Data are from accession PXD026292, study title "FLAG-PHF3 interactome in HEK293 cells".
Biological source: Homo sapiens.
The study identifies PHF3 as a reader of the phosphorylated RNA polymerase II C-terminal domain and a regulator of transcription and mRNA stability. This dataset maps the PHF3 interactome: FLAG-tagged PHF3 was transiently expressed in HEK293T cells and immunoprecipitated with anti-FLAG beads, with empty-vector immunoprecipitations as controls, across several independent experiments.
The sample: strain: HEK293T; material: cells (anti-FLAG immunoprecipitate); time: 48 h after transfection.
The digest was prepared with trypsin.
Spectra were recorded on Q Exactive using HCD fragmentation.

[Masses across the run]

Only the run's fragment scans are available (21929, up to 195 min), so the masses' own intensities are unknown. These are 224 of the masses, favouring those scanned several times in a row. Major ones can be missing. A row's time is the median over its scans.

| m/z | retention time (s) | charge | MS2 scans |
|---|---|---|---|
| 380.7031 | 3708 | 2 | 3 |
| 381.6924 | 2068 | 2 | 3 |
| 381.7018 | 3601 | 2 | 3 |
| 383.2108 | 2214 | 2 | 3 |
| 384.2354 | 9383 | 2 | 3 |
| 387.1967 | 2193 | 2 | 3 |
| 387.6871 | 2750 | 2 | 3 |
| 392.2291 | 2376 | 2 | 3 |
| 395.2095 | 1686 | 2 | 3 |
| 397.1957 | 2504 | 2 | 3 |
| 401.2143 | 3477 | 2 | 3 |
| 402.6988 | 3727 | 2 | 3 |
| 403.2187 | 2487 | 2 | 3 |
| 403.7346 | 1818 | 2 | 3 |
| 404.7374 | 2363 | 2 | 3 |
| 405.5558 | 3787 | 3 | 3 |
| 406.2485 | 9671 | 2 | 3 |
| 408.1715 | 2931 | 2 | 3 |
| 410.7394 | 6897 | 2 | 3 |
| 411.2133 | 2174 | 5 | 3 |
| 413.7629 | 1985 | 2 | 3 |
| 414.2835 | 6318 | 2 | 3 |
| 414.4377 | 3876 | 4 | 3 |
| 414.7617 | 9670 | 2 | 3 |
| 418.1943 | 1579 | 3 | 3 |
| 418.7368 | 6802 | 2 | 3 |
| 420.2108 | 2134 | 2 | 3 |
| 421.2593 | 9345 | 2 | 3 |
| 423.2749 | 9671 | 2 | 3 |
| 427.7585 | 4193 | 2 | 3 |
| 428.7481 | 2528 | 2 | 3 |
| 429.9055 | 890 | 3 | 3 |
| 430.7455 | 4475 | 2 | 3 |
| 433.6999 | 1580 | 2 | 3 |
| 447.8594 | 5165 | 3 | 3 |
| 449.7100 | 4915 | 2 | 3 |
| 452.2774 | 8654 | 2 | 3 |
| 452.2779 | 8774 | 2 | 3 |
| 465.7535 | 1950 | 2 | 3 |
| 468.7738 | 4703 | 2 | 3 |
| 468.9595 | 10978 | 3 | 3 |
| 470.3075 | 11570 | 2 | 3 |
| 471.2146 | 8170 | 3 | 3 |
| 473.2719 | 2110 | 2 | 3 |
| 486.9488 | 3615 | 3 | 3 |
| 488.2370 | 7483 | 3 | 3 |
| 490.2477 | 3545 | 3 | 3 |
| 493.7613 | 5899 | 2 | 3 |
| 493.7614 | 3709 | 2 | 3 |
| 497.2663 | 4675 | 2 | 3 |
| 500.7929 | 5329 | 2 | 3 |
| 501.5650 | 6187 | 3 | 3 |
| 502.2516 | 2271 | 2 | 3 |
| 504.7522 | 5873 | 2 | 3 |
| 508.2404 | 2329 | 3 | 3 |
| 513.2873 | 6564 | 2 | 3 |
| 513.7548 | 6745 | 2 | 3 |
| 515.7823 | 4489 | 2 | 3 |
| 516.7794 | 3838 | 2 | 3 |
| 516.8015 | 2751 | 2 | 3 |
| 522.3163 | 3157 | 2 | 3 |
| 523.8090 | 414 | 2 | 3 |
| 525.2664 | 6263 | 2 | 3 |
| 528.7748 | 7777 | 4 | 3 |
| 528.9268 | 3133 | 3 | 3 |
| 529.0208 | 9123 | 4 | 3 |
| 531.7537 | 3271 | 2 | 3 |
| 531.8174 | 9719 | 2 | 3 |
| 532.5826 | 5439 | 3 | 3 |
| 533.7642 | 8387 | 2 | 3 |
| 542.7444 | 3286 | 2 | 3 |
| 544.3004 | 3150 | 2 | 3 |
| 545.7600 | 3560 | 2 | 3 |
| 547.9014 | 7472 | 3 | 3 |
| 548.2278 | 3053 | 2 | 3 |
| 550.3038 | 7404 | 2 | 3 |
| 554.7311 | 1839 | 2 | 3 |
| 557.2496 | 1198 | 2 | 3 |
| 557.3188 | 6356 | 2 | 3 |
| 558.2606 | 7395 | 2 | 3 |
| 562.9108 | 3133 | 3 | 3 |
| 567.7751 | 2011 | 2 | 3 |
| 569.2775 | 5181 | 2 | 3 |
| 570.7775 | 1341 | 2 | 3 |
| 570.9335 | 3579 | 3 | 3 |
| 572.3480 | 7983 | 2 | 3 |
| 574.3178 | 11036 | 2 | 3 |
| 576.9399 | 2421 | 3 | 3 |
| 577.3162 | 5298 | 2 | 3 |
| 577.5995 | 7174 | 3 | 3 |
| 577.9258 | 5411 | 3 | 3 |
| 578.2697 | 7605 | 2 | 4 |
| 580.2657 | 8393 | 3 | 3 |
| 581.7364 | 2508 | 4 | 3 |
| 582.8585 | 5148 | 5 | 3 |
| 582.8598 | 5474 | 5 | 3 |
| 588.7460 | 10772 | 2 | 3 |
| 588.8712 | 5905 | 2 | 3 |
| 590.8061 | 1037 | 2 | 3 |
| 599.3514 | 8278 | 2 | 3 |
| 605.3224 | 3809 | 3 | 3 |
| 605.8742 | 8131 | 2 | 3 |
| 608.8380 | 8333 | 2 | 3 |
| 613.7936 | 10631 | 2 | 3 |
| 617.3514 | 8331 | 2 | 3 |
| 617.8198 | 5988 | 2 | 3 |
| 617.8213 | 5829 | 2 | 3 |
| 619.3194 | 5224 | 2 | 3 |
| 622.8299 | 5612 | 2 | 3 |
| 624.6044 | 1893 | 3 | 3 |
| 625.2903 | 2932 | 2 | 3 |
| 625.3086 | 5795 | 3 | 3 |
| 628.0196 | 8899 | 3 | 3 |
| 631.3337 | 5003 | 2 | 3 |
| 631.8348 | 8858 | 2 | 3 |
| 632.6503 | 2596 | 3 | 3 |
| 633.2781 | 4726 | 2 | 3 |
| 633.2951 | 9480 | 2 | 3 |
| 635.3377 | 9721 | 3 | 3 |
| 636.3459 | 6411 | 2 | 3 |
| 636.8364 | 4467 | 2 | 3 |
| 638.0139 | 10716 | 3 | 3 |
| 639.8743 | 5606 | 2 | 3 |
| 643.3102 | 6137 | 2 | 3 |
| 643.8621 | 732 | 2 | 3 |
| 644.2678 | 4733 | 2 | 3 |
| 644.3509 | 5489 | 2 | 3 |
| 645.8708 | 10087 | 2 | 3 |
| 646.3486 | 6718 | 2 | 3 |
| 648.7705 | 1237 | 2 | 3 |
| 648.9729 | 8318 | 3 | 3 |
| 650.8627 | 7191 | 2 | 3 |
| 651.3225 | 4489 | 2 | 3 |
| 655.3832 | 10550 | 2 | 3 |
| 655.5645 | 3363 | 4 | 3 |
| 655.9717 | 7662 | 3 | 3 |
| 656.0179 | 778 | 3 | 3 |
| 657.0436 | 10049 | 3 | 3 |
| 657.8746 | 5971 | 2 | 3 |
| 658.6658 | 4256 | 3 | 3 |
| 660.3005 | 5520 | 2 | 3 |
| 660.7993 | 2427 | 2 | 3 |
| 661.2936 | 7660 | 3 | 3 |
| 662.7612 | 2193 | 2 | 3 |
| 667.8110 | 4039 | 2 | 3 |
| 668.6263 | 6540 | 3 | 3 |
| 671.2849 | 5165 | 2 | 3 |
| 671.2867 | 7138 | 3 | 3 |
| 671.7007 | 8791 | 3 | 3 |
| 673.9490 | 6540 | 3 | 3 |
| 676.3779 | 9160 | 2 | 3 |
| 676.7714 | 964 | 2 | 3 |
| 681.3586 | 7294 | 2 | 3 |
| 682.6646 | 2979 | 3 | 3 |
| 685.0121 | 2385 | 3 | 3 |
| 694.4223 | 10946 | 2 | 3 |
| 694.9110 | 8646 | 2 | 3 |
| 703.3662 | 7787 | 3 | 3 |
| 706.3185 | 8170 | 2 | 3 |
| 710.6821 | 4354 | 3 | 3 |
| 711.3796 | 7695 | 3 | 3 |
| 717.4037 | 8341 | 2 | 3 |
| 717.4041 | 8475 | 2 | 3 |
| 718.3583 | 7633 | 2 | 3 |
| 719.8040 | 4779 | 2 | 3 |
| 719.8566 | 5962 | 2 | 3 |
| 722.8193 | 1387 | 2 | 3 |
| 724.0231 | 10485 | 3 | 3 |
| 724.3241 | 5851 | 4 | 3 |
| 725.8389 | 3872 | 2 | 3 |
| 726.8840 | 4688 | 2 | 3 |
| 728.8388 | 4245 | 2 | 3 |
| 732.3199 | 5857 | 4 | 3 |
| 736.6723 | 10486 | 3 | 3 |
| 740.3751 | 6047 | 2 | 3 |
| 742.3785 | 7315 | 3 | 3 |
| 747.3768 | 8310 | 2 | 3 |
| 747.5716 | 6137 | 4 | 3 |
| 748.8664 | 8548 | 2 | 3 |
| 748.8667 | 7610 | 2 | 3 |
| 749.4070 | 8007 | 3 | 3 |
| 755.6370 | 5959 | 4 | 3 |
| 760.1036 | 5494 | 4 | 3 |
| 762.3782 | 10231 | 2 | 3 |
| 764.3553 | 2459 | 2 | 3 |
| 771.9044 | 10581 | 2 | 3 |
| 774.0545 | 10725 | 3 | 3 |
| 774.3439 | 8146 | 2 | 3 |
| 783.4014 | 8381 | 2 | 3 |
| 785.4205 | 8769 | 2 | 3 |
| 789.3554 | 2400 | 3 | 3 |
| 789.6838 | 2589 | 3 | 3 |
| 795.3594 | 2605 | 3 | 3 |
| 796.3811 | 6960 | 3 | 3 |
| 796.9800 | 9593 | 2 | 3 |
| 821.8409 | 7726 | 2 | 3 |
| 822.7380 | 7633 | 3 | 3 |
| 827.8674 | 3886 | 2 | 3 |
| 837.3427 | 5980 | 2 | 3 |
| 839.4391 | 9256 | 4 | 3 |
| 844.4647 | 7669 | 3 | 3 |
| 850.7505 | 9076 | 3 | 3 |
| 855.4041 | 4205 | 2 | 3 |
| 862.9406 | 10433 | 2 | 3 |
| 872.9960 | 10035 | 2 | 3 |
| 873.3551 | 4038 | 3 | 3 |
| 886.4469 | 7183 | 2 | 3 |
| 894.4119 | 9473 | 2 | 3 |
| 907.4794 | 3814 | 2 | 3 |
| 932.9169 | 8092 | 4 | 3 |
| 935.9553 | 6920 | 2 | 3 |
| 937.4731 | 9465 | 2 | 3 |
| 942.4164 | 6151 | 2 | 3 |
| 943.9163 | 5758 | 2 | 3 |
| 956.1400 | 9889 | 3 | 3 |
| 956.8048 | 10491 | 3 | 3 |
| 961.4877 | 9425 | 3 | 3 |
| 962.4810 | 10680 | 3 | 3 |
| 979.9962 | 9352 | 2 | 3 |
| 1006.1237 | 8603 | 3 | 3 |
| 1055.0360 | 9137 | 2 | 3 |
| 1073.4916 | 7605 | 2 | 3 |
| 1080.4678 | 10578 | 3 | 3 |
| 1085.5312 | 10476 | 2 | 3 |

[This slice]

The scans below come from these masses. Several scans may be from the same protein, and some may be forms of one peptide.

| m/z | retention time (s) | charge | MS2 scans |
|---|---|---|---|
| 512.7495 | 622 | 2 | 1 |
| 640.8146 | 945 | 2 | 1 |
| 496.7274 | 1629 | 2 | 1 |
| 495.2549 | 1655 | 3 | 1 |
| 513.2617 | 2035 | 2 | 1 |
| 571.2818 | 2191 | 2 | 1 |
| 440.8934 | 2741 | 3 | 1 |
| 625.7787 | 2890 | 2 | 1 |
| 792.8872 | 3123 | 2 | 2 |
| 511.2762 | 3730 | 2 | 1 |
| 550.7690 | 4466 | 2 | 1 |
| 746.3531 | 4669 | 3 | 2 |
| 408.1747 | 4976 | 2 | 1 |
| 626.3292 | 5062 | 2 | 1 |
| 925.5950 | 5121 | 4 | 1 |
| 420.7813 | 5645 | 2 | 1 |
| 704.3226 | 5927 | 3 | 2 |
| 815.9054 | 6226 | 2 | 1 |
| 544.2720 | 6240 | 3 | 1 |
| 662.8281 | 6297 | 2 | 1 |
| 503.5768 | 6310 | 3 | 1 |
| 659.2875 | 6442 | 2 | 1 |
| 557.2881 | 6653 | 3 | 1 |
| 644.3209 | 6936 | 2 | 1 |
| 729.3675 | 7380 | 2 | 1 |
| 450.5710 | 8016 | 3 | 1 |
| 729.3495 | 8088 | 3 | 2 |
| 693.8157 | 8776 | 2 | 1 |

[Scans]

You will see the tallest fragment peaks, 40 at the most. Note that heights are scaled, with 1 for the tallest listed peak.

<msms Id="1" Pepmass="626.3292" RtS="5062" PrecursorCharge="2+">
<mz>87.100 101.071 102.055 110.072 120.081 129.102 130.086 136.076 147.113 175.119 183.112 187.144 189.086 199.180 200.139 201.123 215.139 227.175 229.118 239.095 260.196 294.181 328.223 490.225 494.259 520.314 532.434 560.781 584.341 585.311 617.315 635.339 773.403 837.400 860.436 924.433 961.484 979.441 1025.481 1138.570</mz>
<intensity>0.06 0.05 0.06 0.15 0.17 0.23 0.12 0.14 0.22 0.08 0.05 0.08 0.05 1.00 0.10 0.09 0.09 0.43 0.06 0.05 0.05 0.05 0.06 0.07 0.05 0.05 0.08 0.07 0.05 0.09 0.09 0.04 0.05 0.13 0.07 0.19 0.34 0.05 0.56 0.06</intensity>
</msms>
Match: ILTSSDDM(ox)LIK (99%)
Peak annotations:
mz,ion
199.180,a2
1025.481,y9
227.175,b2
961.484,y9-CH4SO
129.102,y1-H2O
147.113,y1
924.433,y8
837.400,y7
130.086,y1-NH3
215.139,int. LT
617.315,b6
187.144,int. LT-CO
860.436,y8-CH4SO
560.781,y10-H2O^2
1138.570,y10
328.223,b3
773.403,y7-CH4SO
189.086,int. TS
260.196,y2
520.314,y4
635.339,y5

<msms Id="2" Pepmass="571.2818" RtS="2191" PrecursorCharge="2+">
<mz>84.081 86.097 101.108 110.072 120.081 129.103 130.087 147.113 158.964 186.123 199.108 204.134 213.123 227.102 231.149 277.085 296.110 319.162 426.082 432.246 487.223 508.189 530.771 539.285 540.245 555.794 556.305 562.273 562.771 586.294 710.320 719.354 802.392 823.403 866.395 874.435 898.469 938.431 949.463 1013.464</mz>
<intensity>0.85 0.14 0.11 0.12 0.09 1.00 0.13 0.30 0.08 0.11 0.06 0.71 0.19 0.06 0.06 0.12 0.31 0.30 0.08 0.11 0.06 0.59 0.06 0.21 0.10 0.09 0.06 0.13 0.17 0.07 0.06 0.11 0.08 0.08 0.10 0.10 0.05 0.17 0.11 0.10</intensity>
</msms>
Match: KFM(ox)GTELN(deam)GK (99%)
Peak annotations:
mz,ion
129.103,y1-H2O
84.081,imm K-NH3
204.134,y2
147.113,y1
319.162,y3
539.285,p-CH4SO^2
562.771,p-NH3^2
938.431,b8
86.097,imm L/I
562.273,p-H2O^2
130.087,y1-NH3
186.123,y2-H2O
949.463,y9-CH4SO
432.246,y4
719.354,y7
101.108,a1
1013.464,y9
874.435,b8-CH4SO
866.395,y8
120.081,imm F
802.392,y8-CH4SO
823.403,b7
710.320,b6

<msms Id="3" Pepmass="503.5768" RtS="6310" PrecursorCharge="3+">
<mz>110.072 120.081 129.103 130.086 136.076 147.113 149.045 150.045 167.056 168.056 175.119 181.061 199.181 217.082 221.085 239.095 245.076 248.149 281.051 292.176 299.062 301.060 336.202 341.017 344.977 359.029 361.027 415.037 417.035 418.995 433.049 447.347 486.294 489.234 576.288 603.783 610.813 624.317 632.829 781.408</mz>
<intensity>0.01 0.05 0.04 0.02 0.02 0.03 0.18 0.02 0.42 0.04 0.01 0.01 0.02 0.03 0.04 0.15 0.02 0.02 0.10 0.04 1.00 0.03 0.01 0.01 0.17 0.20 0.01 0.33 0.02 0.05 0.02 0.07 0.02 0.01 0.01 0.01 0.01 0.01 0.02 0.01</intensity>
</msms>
Match: unidentified

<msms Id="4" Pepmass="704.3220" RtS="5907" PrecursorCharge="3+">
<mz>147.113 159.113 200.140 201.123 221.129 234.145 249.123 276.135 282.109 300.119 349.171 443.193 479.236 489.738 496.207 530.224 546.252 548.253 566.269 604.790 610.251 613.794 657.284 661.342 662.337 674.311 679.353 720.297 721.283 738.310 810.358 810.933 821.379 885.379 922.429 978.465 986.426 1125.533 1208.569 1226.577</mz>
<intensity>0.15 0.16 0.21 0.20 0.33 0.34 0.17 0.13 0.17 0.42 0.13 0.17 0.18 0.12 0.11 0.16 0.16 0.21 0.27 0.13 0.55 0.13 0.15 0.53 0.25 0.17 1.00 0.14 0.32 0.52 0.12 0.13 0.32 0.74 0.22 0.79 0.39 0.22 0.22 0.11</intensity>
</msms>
Match: no reliable match

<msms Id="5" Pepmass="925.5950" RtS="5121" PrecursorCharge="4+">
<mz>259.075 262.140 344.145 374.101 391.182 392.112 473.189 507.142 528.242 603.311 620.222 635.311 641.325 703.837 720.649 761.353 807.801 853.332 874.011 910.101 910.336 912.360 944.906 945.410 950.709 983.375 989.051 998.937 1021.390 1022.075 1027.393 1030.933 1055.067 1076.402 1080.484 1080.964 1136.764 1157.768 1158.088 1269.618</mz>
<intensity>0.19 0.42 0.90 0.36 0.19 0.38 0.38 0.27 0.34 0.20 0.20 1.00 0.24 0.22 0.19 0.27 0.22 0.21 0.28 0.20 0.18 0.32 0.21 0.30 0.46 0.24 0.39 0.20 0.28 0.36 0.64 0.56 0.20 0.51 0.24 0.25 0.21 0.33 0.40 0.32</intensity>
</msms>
Match: DLDEM(ox)DDDDDDDDVGDHDDDHPGM(ox)EVVLHEDK (99%)
Peak annotations:
mz,ion
635.311,y11^2
344.145,b3
1027.393,y27^3
1030.933,y18^2
1076.402,y28^3
950.709,y25^3
262.140,y2
989.051,y26^3
392.112,int. DEM(ox)
473.189,b4
374.101,int. DEM(ox)-H2O
528.242,y4
1157.768,y30^3
1269.618,y11
912.360,y24^3
945.410,y16^2+i
874.011,y23^3
507.142,int. DEM(ox)D
761.353,y13^2
1080.484,y19^2
641.325,y5
703.837,y12^2
944.906,y16^2
998.937,y18-CH4SO^2
603.311,y11-CH4SO^2
620.222,b5
720.649,y19^3
391.182,y3

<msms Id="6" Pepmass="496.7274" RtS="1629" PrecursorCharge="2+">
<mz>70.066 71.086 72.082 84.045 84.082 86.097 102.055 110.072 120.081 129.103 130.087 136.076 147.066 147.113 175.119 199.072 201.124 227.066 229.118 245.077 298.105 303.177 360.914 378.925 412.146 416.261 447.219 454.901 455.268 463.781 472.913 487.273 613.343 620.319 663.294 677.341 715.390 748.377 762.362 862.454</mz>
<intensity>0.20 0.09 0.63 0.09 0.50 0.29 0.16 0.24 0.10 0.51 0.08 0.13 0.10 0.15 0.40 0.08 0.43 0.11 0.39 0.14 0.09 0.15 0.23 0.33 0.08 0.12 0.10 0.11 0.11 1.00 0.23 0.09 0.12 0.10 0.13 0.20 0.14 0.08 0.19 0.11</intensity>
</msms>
Match: EDAGGM(ox)IQR (99%)
Peak annotations:
mz,ion
175.119,y1
86.097,imm L/I
677.341,y6
102.055,a1
303.177,y2
245.077,b2
613.343,y6-CH4SO
416.261,y3
227.066,b2-H2O
620.319,y5
298.105,b3-H2O
84.045,imm E-H2O
412.146,b5-H2O
748.377,y7

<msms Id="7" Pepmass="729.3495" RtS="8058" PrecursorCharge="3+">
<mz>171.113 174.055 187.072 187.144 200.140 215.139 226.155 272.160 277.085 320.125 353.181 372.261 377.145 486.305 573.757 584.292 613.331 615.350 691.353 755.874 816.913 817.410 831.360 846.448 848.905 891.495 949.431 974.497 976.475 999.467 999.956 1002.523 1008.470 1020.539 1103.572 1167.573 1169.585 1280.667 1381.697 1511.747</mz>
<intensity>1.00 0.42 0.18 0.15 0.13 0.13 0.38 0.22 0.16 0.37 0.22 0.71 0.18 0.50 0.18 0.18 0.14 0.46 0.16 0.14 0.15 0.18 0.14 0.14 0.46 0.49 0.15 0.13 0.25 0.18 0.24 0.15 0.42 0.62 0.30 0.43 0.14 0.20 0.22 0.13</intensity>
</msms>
Match: GITW(diox)GEETLM(ox)EYLENPKK (90%)
Peak annotations:
mz,ion
171.113,b2
372.261,y3
1020.539,y8
486.305,y4
891.495,y7
615.350,y5
848.905,y14^2
1167.573,y9
1008.470,y16^2
226.155,int. PK
320.125,int. TW(diox)
1103.572,y9-CH4SO
976.475,y16-CH4SO^2
999.956,y16-NH3^2
272.160,b3
1381.697,y11
1280.667,y10
377.145,int. TW(diox)G
584.292,y9^2
187.072,int. GE
817.410,y14-CH4SO^2+i
999.467,y16-H2O^2
691.353,y11^2
277.085,int. M(ox)E
949.431,y15-NH3^2
187.144,int. IT-CO
816.913,y14-CH4SO^2
1002.523,y8-H2O
755.874,y12^2
215.139,int. IT

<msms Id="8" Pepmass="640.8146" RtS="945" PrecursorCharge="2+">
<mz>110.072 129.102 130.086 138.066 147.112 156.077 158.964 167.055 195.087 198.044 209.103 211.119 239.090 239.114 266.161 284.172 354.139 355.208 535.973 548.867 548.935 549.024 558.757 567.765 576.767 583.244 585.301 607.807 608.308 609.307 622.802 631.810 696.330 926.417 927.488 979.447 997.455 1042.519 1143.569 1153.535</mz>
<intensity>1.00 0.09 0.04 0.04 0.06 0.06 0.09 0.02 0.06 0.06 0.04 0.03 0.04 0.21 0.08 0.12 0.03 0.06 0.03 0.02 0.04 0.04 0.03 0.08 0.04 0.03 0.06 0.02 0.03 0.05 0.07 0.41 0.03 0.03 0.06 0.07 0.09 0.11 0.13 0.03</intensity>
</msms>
Match: HTDTQITEAHK (99%)
Peak annotations:
mz,ion
110.072,imm H
631.810,p-H2O^2
239.114,b2
1143.569,y10
284.172,y2
1042.519,y9
997.455,b9
129.102,y1-H2O
266.161,y2-H2O
567.765,b10^2
979.447,b9-H2O
585.301,y5
147.112,y1
927.488,y8
355.208,y3
209.103,int. AH
130.086,y1-NH3
211.119,a2
696.330,b6
583.244,b5
926.417,b8
354.139,b3
558.757,b10-H2O^2

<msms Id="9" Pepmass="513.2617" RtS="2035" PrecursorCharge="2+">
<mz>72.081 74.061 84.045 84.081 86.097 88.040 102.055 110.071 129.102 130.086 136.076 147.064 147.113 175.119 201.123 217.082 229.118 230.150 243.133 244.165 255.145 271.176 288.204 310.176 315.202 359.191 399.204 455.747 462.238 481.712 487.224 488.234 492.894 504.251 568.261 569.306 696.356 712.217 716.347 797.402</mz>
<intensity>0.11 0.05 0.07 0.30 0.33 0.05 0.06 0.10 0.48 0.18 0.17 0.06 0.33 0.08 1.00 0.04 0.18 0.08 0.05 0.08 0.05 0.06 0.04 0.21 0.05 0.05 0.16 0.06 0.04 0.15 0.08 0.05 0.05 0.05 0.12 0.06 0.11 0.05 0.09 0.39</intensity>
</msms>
Match: DITKEEYK (90%)
Peak annotations:
mz,ion
201.123,a2
129.102,y1-H2O
797.402,y6
86.097,imm L/I
147.113,y1
84.081,imm K-NH3
310.176,y2
130.086,y1-NH3
229.118,b2
136.076,imm Y
399.204,y6^2
568.261,y4
696.356,y5
716.347,b6
230.150,int. TK
84.045,imm E-H2O
102.055,imm E
455.747,y7^2
74.061,imm T
88.040,a1
359.191,int. TKE
488.234,int. TKEE
504.251,p-H2O^2

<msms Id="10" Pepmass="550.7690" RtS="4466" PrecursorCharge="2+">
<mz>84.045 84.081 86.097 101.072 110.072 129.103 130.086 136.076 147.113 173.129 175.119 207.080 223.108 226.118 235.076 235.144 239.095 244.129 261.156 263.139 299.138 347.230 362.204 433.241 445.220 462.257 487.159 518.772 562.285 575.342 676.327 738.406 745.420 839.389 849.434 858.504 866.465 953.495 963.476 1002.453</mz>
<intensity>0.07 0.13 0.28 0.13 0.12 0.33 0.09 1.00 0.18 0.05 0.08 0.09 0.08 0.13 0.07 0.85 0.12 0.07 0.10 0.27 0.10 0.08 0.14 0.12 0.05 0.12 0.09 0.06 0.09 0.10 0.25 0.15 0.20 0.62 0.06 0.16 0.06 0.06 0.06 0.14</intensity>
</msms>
Match: M(ox)SQYLDSLK (99%)
Peak annotations:
mz,ion
136.076,imm Y
129.103,y1-H2O
86.097,imm L/I
147.113,y1
738.406,y6
84.081,imm K-NH3
101.072,imm Q
462.257,y4
575.342,y5
299.138,b3-CH4SO
207.080,a2
130.086,y1-NH3
347.230,y3
235.076,b2
84.045,imm Q-NH3
953.495,y8
849.434,y7-NH3
866.465,y7
518.772,p-CH4SO^2

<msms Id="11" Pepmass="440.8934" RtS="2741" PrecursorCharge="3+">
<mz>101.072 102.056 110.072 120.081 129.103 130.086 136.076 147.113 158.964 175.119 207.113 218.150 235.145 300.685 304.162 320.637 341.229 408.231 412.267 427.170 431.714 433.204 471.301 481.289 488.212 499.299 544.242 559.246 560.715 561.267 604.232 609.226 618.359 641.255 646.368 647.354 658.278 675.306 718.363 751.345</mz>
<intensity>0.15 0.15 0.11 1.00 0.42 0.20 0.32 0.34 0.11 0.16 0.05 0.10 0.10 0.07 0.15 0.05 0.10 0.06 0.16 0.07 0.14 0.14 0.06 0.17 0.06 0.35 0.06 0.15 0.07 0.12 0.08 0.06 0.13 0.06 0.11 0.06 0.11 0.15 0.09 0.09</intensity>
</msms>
Match: RALASFNQEER (99%)
Peak annotations:
mz,ion
120.081,imm F
499.299,b5
481.289,b5-H2O
175.119,y1
412.267,b4
675.306,y5
102.056,imm E
304.162,y2
101.072,imm Q
433.204,y3
561.267,y4
646.368,b6
658.278,y5-NH3
341.229,b3
544.242,y4-NH3
471.301,a5

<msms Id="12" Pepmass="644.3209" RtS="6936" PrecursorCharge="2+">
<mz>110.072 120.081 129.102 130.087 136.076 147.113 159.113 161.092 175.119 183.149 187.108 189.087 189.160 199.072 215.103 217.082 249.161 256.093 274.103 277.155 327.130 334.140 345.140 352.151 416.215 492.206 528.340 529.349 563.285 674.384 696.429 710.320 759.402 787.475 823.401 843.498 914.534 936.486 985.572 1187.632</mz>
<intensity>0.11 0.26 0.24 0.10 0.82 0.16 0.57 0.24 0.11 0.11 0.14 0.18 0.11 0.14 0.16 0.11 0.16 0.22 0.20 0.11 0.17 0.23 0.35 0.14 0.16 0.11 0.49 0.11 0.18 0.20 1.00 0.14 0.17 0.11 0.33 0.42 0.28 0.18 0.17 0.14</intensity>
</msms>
Match: TSYIIM(ox)FGPDK (99%)
Peak annotations:
mz,ion
136.076,imm Y
823.401,y7
120.081,imm F
161.092,a2
129.102,y1-H2O
334.140,b3-H2O
936.486,y8
189.087,b2
563.285,y5
759.402,y7-CH4SO
416.215,y4
147.113,y1
710.320,y6
352.151,b3
130.087,y1-NH3

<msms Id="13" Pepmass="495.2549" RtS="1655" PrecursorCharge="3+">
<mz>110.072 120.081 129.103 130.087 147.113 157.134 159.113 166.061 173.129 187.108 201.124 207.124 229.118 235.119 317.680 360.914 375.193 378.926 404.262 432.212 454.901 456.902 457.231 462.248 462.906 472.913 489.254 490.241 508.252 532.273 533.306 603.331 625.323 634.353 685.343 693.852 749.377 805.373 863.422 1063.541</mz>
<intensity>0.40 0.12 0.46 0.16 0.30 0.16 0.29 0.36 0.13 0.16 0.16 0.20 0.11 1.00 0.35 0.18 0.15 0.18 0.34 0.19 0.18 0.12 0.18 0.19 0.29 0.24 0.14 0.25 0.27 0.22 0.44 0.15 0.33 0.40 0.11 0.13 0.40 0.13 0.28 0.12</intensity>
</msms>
Match: PHSVSLNDTETRK (99%)
Peak annotations:
mz,ion
235.119,b2
129.103,y1-H2O
533.306,y4
110.072,imm H
634.353,y5
749.377,y6
317.680,y5^2
404.262,y3
625.323,y11^2
147.113,y1
462.906,y12^3
159.113,int. SV-CO
863.422,y7
508.252,b5
490.241,b5-H2O
532.273,y9^2
207.124,a2
432.212,y7^2
130.087,y1-NH3
187.108,int. SV
201.124,int. SL
603.331,b6-H2O
375.193,y6^2
489.254,p-H2O^3
173.129,int. SL-CO
693.852,y12^2
1063.541,y9
685.343,y12-NH3^2

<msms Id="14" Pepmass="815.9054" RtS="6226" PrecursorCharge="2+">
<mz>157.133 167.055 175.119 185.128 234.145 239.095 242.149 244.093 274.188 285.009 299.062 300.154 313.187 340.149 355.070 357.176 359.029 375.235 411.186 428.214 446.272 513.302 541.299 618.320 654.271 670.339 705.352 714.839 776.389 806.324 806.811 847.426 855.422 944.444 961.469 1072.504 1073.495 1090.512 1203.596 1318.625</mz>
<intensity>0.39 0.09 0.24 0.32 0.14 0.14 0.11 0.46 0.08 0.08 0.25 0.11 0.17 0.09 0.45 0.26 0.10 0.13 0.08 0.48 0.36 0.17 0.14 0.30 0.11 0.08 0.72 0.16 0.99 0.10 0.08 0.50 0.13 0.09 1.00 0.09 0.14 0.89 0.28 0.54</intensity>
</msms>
Match: ALQDLENAASGDATVR (99%)
Peak annotations:
mz,ion
961.469,y10
776.389,y8
1090.512,y11
705.352,y7
1318.625,y13
847.426,y9
428.214,b4
244.093,int. QD
157.133,a2
446.272,y4
185.128,b2
618.320,y6
1203.596,y12
357.176,int. LQD
175.119,y1
313.187,b3
513.302,a5
714.839,y14-H2O^2
541.299,b5
855.422,b8
375.235,y3
242.149,int. LQ
1072.504,y11-H2O
944.444,y10-NH3
274.188,y2
411.186,b4-NH3
670.339,b6

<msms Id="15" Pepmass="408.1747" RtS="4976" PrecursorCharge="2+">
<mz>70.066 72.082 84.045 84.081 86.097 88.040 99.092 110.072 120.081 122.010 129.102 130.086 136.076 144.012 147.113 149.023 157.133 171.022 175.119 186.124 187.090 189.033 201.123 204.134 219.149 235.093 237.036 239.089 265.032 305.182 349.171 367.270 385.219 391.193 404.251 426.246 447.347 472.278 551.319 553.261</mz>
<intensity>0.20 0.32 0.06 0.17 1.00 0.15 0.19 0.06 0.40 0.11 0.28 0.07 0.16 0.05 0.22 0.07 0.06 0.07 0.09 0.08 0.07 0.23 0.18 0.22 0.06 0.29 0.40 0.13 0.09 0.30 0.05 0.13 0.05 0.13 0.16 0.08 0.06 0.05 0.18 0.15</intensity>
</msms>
Match: DC(mmts)FVTGK (99%)
Peak annotations:
mz,ion
237.036,a2
120.081,imm F
72.082,imm V
305.182,y3
129.102,y1-H2O
147.113,y1
204.134,y2
551.319,y5
84.081,imm K-NH3
404.251,y4
88.040,a1
265.032,b2
186.124,y2-H2O
130.086,y1-NH3

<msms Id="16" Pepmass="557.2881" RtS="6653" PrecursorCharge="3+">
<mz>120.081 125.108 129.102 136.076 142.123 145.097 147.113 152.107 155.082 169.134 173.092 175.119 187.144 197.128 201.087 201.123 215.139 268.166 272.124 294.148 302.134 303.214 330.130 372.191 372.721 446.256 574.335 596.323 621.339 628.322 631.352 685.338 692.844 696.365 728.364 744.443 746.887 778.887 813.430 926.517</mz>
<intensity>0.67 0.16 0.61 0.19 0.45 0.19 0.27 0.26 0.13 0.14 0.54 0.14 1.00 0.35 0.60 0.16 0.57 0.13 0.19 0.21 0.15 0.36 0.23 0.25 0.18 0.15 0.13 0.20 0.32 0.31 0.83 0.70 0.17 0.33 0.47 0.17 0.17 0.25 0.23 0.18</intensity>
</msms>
Match: LTAEAEELKPFFM(ox)K (99%)
Peak annotations:
mz,ion
187.144,a2
685.338,y5
120.081,imm F
129.102,y1-H2O
201.087,int. AE
215.139,b2
173.092,int. TA
728.364,y12^2
197.128,b2-H2O
696.365,y12-CH4SO^2
621.339,y5-CH4SO
628.322,y10^2
147.113,y1
778.887,y13^2
330.130,int. EAE
813.430,y6
294.148,y2
596.323,y10-CH4SO^2
145.097,int. TA-CO
272.124,int. AEA
926.517,y7
746.887,y13-CH4SO^2
692.844,y11^2
302.134,int. TAE
268.166,b3-H2O
155.082,int. TA-H2O

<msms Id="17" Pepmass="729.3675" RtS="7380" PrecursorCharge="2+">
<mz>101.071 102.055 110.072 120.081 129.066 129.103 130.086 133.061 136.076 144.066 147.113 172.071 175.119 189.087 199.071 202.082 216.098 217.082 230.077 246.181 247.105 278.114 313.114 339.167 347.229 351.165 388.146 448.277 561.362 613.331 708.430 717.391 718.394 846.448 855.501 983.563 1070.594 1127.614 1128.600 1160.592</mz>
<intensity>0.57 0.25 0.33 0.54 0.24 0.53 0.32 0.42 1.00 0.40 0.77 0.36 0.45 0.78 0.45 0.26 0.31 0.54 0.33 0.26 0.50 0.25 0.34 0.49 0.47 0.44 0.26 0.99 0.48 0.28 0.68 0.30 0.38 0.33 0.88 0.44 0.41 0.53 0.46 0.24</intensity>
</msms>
Match: DTNGSQFFITTVK (99%)
Peak annotations:
mz,ion
448.277,y4
855.501,y7
189.087,a2
147.113,y1
708.430,y6
101.071,imm Q
120.081,imm F
217.082,b2
129.103,y1-H2O
1127.614,y10
561.362,y5
347.229,y3
199.071,b2-H2O
983.563,y8
1070.594,y9
172.071,int. NG
313.114,b3-H2O
130.086,y1-NH3
216.098,int. TN
246.181,y2
388.146,b4

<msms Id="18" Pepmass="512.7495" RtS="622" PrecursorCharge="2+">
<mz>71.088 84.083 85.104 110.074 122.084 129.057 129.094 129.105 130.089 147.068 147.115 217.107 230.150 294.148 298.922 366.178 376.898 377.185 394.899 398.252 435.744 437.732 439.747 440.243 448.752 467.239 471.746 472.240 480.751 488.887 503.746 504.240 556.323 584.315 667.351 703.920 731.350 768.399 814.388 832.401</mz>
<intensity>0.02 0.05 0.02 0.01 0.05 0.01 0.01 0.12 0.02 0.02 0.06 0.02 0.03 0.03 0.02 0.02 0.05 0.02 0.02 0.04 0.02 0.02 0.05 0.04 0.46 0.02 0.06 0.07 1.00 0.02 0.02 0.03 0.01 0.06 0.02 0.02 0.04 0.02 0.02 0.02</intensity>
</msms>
Match: RLQGEM(ox)M(ox)K (90%)
Peak annotations:
mz,ion
480.751,p-CH4SO^2
147.115,y1
584.315,b5
731.350,b6
398.252,b3
294.148,y2
504.240,p-NH3^2
230.150,y2-CH4SO
667.351,b6-CH4SO
814.388,b7-CH4SO
130.089,y1-NH3
366.178,b6^2
503.746,p-H2O^2
377.185,y3-CH4SO
556.323,a5

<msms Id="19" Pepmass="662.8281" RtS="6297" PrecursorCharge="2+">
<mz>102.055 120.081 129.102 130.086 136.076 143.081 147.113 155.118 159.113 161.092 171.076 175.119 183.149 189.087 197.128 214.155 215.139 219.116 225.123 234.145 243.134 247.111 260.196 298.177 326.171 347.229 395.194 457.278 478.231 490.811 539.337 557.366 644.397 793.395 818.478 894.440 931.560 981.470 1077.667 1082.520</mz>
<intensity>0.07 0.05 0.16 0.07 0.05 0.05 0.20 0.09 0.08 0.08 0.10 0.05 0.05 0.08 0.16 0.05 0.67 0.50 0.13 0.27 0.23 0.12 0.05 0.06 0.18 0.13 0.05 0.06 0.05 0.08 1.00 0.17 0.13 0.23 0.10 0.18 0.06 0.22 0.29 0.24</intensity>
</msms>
Match: ELTSTC(mmts)SPIISK (99%)
Peak annotations:
mz,ion
215.139,a2
234.145,y2
1082.520,y10
793.395,y7
243.134,b2
981.470,y9
147.113,y1
894.440,y8
326.171,b3-H2O
557.366,y5
129.102,y1-H2O
347.229,y3
225.123,b2-H2O
644.397,y6
171.076,int. TS-H2O
189.087,int. TS
161.092,int. TS-CO
130.086,y1-NH3
102.055,a1
298.177,int. SPI

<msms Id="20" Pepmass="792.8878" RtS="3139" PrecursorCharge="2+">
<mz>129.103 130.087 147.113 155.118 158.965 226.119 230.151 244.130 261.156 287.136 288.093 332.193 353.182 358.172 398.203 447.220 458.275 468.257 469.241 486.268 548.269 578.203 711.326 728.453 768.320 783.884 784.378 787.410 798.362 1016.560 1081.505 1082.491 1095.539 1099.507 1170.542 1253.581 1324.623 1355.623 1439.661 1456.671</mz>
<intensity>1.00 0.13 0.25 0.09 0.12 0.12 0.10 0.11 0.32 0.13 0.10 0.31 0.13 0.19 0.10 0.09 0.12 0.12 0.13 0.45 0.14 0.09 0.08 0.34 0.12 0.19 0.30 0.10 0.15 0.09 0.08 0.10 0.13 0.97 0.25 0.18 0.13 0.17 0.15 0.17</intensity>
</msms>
Match: KTGQAPGFSYTDANK (99%)
Peak annotations:
mz,ion
129.103,y1-H2O
1099.507,y10
486.268,b5
261.156,y2
332.193,y3
784.378,p-NH3^2
147.113,y1
1170.542,y11
783.884,p-H2O^2
358.172,int. TGQA
1253.581,b12
1355.623,y13
1456.671,y14
798.362,y7
548.269,y5
469.241,b5-NH3
130.087,y1-NH3
287.136,int. TGQ
1324.623,b13
468.257,b5-H2O
226.119,int. APG
458.275,a5
244.130,y2-NH3
398.203,b4-NH3
230.151,b2
787.410,b8
447.220,y4
1081.505,y10-H2O
711.326,y6

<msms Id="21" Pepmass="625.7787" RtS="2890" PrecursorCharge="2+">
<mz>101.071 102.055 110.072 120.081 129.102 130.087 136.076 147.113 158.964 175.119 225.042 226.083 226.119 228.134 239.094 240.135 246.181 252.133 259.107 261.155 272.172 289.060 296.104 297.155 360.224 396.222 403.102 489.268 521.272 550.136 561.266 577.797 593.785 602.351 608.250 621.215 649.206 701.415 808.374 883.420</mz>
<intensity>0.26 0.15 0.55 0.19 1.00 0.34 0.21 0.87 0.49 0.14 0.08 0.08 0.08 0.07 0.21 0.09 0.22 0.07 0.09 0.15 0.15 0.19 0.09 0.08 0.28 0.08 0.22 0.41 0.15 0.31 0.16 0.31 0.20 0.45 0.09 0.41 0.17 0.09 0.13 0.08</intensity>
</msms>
Match: HC(triox)NM(ox)VLENVK (90%)
Peak annotations:
mz,ion
129.102,y1-H2O
147.113,y1
110.072,imm H
602.351,y5
489.268,y4
621.215,a5
130.087,y1-NH3
550.136,b4
360.224,y3
246.181,y2
403.102,b3
289.060,b2
649.206,b5
102.055,imm E
701.415,y6

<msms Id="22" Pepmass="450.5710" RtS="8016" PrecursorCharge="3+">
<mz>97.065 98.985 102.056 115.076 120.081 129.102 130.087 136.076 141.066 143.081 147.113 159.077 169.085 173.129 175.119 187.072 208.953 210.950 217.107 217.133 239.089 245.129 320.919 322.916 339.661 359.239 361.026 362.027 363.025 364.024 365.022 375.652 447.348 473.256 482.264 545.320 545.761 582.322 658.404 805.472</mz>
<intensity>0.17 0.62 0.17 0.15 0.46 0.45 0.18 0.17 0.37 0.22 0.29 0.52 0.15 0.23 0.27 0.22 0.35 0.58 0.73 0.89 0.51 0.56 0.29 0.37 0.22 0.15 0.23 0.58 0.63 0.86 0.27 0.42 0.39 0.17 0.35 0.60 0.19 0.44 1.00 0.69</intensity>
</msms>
Match: GETVPLDVLQIK and a calcium ion in place of two protons (+37.947 Da), position not fixed by the fragments (30%)
Peak annotations:
mz,ion
159.077,a2
129.102,y1-H2O
582.322,y10^2
482.264,y8^2
147.113,y1
187.072,b2
130.087,y1-NH3
473.256,y8-H2O^2
102.056,imm E

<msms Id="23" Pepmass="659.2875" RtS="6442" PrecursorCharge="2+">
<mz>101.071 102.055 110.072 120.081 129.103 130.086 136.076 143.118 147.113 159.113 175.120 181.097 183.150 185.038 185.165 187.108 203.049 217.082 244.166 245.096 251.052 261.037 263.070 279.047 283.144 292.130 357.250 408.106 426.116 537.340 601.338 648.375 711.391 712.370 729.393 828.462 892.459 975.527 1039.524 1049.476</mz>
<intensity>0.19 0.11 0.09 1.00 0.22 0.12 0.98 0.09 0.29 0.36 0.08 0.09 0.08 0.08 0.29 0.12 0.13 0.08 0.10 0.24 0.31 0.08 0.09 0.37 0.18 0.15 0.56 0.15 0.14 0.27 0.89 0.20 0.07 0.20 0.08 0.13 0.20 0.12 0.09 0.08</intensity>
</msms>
Match: EC(mmts)FYQPM(ox)PLK (99%)
Peak annotations:
mz,ion
120.081,imm F
136.076,imm Y
601.338,y5
357.250,y3
279.047,b2
251.052,a2
147.113,y1
537.340,y5-CH4SO
245.096,int. PM(ox)
129.103,y1-H2O
712.370,y6-NH3
892.459,y7
101.071,imm Q
408.106,b3-H2O
292.130,int. YQ
426.116,b3
828.462,y7-CH4SO
975.527,y8-CH4SO
130.086,y1-NH3
102.055,a1
1039.524,y8
729.393,y6
261.037,b2-H2O

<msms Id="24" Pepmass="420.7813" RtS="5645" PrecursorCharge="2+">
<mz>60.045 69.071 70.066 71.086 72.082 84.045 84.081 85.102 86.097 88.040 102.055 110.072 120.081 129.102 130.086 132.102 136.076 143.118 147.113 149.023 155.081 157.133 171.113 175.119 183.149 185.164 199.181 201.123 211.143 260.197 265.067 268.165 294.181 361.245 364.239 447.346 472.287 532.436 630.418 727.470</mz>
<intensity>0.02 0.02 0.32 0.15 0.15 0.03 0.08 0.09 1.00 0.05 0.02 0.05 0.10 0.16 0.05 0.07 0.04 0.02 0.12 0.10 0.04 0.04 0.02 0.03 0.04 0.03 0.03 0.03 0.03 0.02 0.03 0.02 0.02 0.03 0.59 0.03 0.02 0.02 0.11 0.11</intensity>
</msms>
Match: IPGLVTLK (99%)
Peak annotations:
mz,ion
86.097,imm L/I
364.239,y7^2
70.066,imm P
129.102,y1-H2O
72.082,imm V
147.113,y1
630.418,y6
727.470,y7
84.081,imm K-NH3
130.086,y1-NH3
155.081,int. PG
183.149,a2
201.123,int. VT
361.245,y3
211.143,b2
268.165,b3
143.118,int. GL-CO
171.113,int. GL
260.197,y2

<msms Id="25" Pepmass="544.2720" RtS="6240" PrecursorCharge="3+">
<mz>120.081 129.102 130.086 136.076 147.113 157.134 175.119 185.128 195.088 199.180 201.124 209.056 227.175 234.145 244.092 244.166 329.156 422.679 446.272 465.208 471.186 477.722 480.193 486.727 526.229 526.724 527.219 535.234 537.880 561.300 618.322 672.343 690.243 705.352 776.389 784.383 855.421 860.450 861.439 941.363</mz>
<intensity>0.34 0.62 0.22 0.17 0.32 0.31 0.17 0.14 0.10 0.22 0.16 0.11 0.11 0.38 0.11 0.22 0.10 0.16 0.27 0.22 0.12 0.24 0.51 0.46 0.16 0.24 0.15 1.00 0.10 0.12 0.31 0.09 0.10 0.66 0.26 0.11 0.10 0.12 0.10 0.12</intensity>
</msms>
Same neutral mass as scan 14, in a different charge state and at about the same time. Shared peaks include scan 14's b2, b8, y1, y4, y6, y7 and y8.
Match: ALQDLENAASGDATVR (99%)
Peak annotations:
mz,ion
705.352,y7
618.322,y6
157.134,a2
446.272,y4
776.389,y8
175.119,y1
185.128,b2
561.300,y5
244.092,int. GDA
784.383,b7
855.421,b8

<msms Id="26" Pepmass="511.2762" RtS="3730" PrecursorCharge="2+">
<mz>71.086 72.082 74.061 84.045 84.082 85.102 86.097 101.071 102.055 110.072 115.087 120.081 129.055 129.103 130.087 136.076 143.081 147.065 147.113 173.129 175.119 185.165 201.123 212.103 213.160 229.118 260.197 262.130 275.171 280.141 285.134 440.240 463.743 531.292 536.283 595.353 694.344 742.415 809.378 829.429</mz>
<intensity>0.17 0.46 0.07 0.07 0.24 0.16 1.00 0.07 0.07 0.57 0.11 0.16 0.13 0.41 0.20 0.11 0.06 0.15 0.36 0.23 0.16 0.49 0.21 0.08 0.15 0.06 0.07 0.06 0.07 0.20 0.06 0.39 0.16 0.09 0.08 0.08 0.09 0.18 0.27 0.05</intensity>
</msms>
Match: AAHFFSTLK (99%)
Peak annotations:
mz,ion
86.097,imm L/I
110.072,imm H
129.103,y1-H2O
440.240,y7^2
147.113,y1
84.082,imm K-NH3
280.141,b3
130.087,y1-NH3
742.415,y6
120.081,imm F
115.087,a2
74.061,imm T
260.197,y2
143.081,b2
262.130,b3-H2O
285.134,int. HF

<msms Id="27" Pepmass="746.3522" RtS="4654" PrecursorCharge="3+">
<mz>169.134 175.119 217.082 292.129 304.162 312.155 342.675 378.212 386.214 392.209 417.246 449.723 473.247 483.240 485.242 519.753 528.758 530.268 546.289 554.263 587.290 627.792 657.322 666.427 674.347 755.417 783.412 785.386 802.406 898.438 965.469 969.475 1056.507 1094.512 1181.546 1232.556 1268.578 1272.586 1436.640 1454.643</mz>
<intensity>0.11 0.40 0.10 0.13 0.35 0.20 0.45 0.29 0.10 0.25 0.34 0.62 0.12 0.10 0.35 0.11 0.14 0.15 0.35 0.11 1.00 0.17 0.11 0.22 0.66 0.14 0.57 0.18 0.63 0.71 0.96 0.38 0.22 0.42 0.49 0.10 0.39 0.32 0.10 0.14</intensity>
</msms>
Match: RQTSGGPVDASSEYQQELER (99%)
Peak annotations:
mz,ion
587.290,b6
965.469,y7
898.438,b9
674.347,y5
802.406,y6
449.723,b9^2
783.412,b8
1181.546,y9
342.675,b7^2
1094.512,y8
175.119,y1
1268.578,y10
969.475,b10
546.289,y4
304.162,y2
485.242,b10^2
417.246,y3
1272.586,b13
392.209,b8^2
1056.507,b11
312.155,int. PVD
785.386,y6-NH3
627.792,b13-H2O^2
530.268,b5
755.417,a8
1454.643,y12
528.758,b11^2
292.129,int. YQ
473.247,b4
519.753,b11-H2O^2
657.322,y5-NH3
483.240,y7^2
386.214,b3
1436.640,y12-H2O
217.082,int. SE

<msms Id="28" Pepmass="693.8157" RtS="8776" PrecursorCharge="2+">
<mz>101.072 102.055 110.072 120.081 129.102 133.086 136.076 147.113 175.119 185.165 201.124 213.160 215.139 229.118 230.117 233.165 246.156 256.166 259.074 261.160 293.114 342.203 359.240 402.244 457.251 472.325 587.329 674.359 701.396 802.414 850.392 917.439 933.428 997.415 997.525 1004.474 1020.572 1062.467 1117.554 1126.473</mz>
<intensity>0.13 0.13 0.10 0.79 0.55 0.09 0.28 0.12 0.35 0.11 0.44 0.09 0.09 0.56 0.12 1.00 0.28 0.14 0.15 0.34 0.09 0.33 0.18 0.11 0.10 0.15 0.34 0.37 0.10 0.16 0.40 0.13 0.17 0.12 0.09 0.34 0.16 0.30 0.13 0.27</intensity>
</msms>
Match: FLEM(ox)C(mmts)NDLLAR (99%)
Peak annotations:
mz,ion
233.165,a2
120.081,imm F
850.392,y7
175.119,y1
261.160,b2
1062.467,y9-CH4SO
246.156,y2
1126.473,y9
359.240,y3
933.428,y8-CH4SO
472.325,y4
102.055,imm E
701.396,y6
Likely co-fragmented peptide: DLLVTGAYEISDQSGGAGGLR [z=3] - b2 229.118, b3 342.203, y4 402.244, y7 587.329, y8 674.359, y9 802.414, y10 917.439, y11 1004.474

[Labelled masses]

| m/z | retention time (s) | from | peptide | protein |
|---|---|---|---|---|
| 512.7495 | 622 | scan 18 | RLQGEM(ox)M(ox)K | VAPA |
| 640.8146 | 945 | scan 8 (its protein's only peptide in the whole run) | HTDTQITEAHK | HDX (rests on one peptide) |
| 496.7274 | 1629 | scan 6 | EDAGGM(ox)IQR | GCN1 |
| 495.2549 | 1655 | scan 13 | PHSVSLNDTETRK | VAPA |
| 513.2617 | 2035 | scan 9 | DITKEEYK | - |
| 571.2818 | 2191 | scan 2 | KFM(ox)GTELN(deam)GK | PHGDH |
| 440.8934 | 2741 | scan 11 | RALASFNQEER | NKAP (or a close relative) |
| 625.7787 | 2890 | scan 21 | HC(triox)NM(ox)VLENVK | SNRPD2 |
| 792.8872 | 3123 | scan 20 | KTGQAPGFSYTDANK | CYCS of Bos taurus, a contaminant |
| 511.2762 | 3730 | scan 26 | AAHFFSTLK | AGK |
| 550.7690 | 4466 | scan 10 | M(ox)SQYLDSLK | CYB5R1 |
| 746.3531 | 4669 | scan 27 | RQTSGGPVDASSEYQQELER | ATP5PF |
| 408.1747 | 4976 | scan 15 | DC(mmts)FVTGK | BMS1 |
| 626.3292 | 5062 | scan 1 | ILTSSDDM(ox)LIK | COPB2 |
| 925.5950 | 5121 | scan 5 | DLDEM(ox)DDDDDDDDVGDHDDDHPGM(ox)EVVLHEDK | EFTUD2 |
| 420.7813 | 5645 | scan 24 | IPGLVTLK | TASOR |
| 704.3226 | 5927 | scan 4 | unknown | - |
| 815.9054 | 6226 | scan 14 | ALQDLENAASGDATVR | RPRD1B |
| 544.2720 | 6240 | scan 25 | ALQDLENAASGDATVR | RPRD1B |
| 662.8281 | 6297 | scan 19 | ELTSTC(mmts)SPIISK | HSPA4 |
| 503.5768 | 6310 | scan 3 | unknown | - |
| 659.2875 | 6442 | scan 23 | EC(mmts)FYQPM(ox)PLK | TMED5 |
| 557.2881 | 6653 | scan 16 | LTAEAEELKPFFM(ox)K | SOAT1 |
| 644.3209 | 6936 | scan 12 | TSYIIM(ox)FGPDK | CLGN |
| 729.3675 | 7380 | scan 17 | DTNGSQFFITTVK | PPIB |
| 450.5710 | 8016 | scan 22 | GETVPLDVLQIK with a calcium ion in place of two protons (+37.947 Da) (unlocalised) (only a guess) | AGK, if the peptide is right |
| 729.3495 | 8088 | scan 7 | GITW(diox)GEETLM(ox)EYLENPKK | CYCS of Bos taurus, a contaminant |
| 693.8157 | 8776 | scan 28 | FLEM(ox)C(mmts)NDLLAR | HSPA4 |

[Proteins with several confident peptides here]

- Scans 7 and 20: 2 peptides of Cytochrome c (CYCS, P62894, Bos taurus), a common contaminant. These scans cover residues 40-54 and 57-74 of its 105 residues.
- Scans 13 and 18: 2 peptides of Vesicle-associated membrane protein-associated protein A (VAPA, Q9P0L0). These scans cover residues 162-174 and 181-188 of its 249 residues.
- Scans 19 and 28: 2 peptides of Heat shock 70 kDa protein 4 (HSPA4, P34932). These scans cover residues 306-316 and 774-785 of its 840 residues.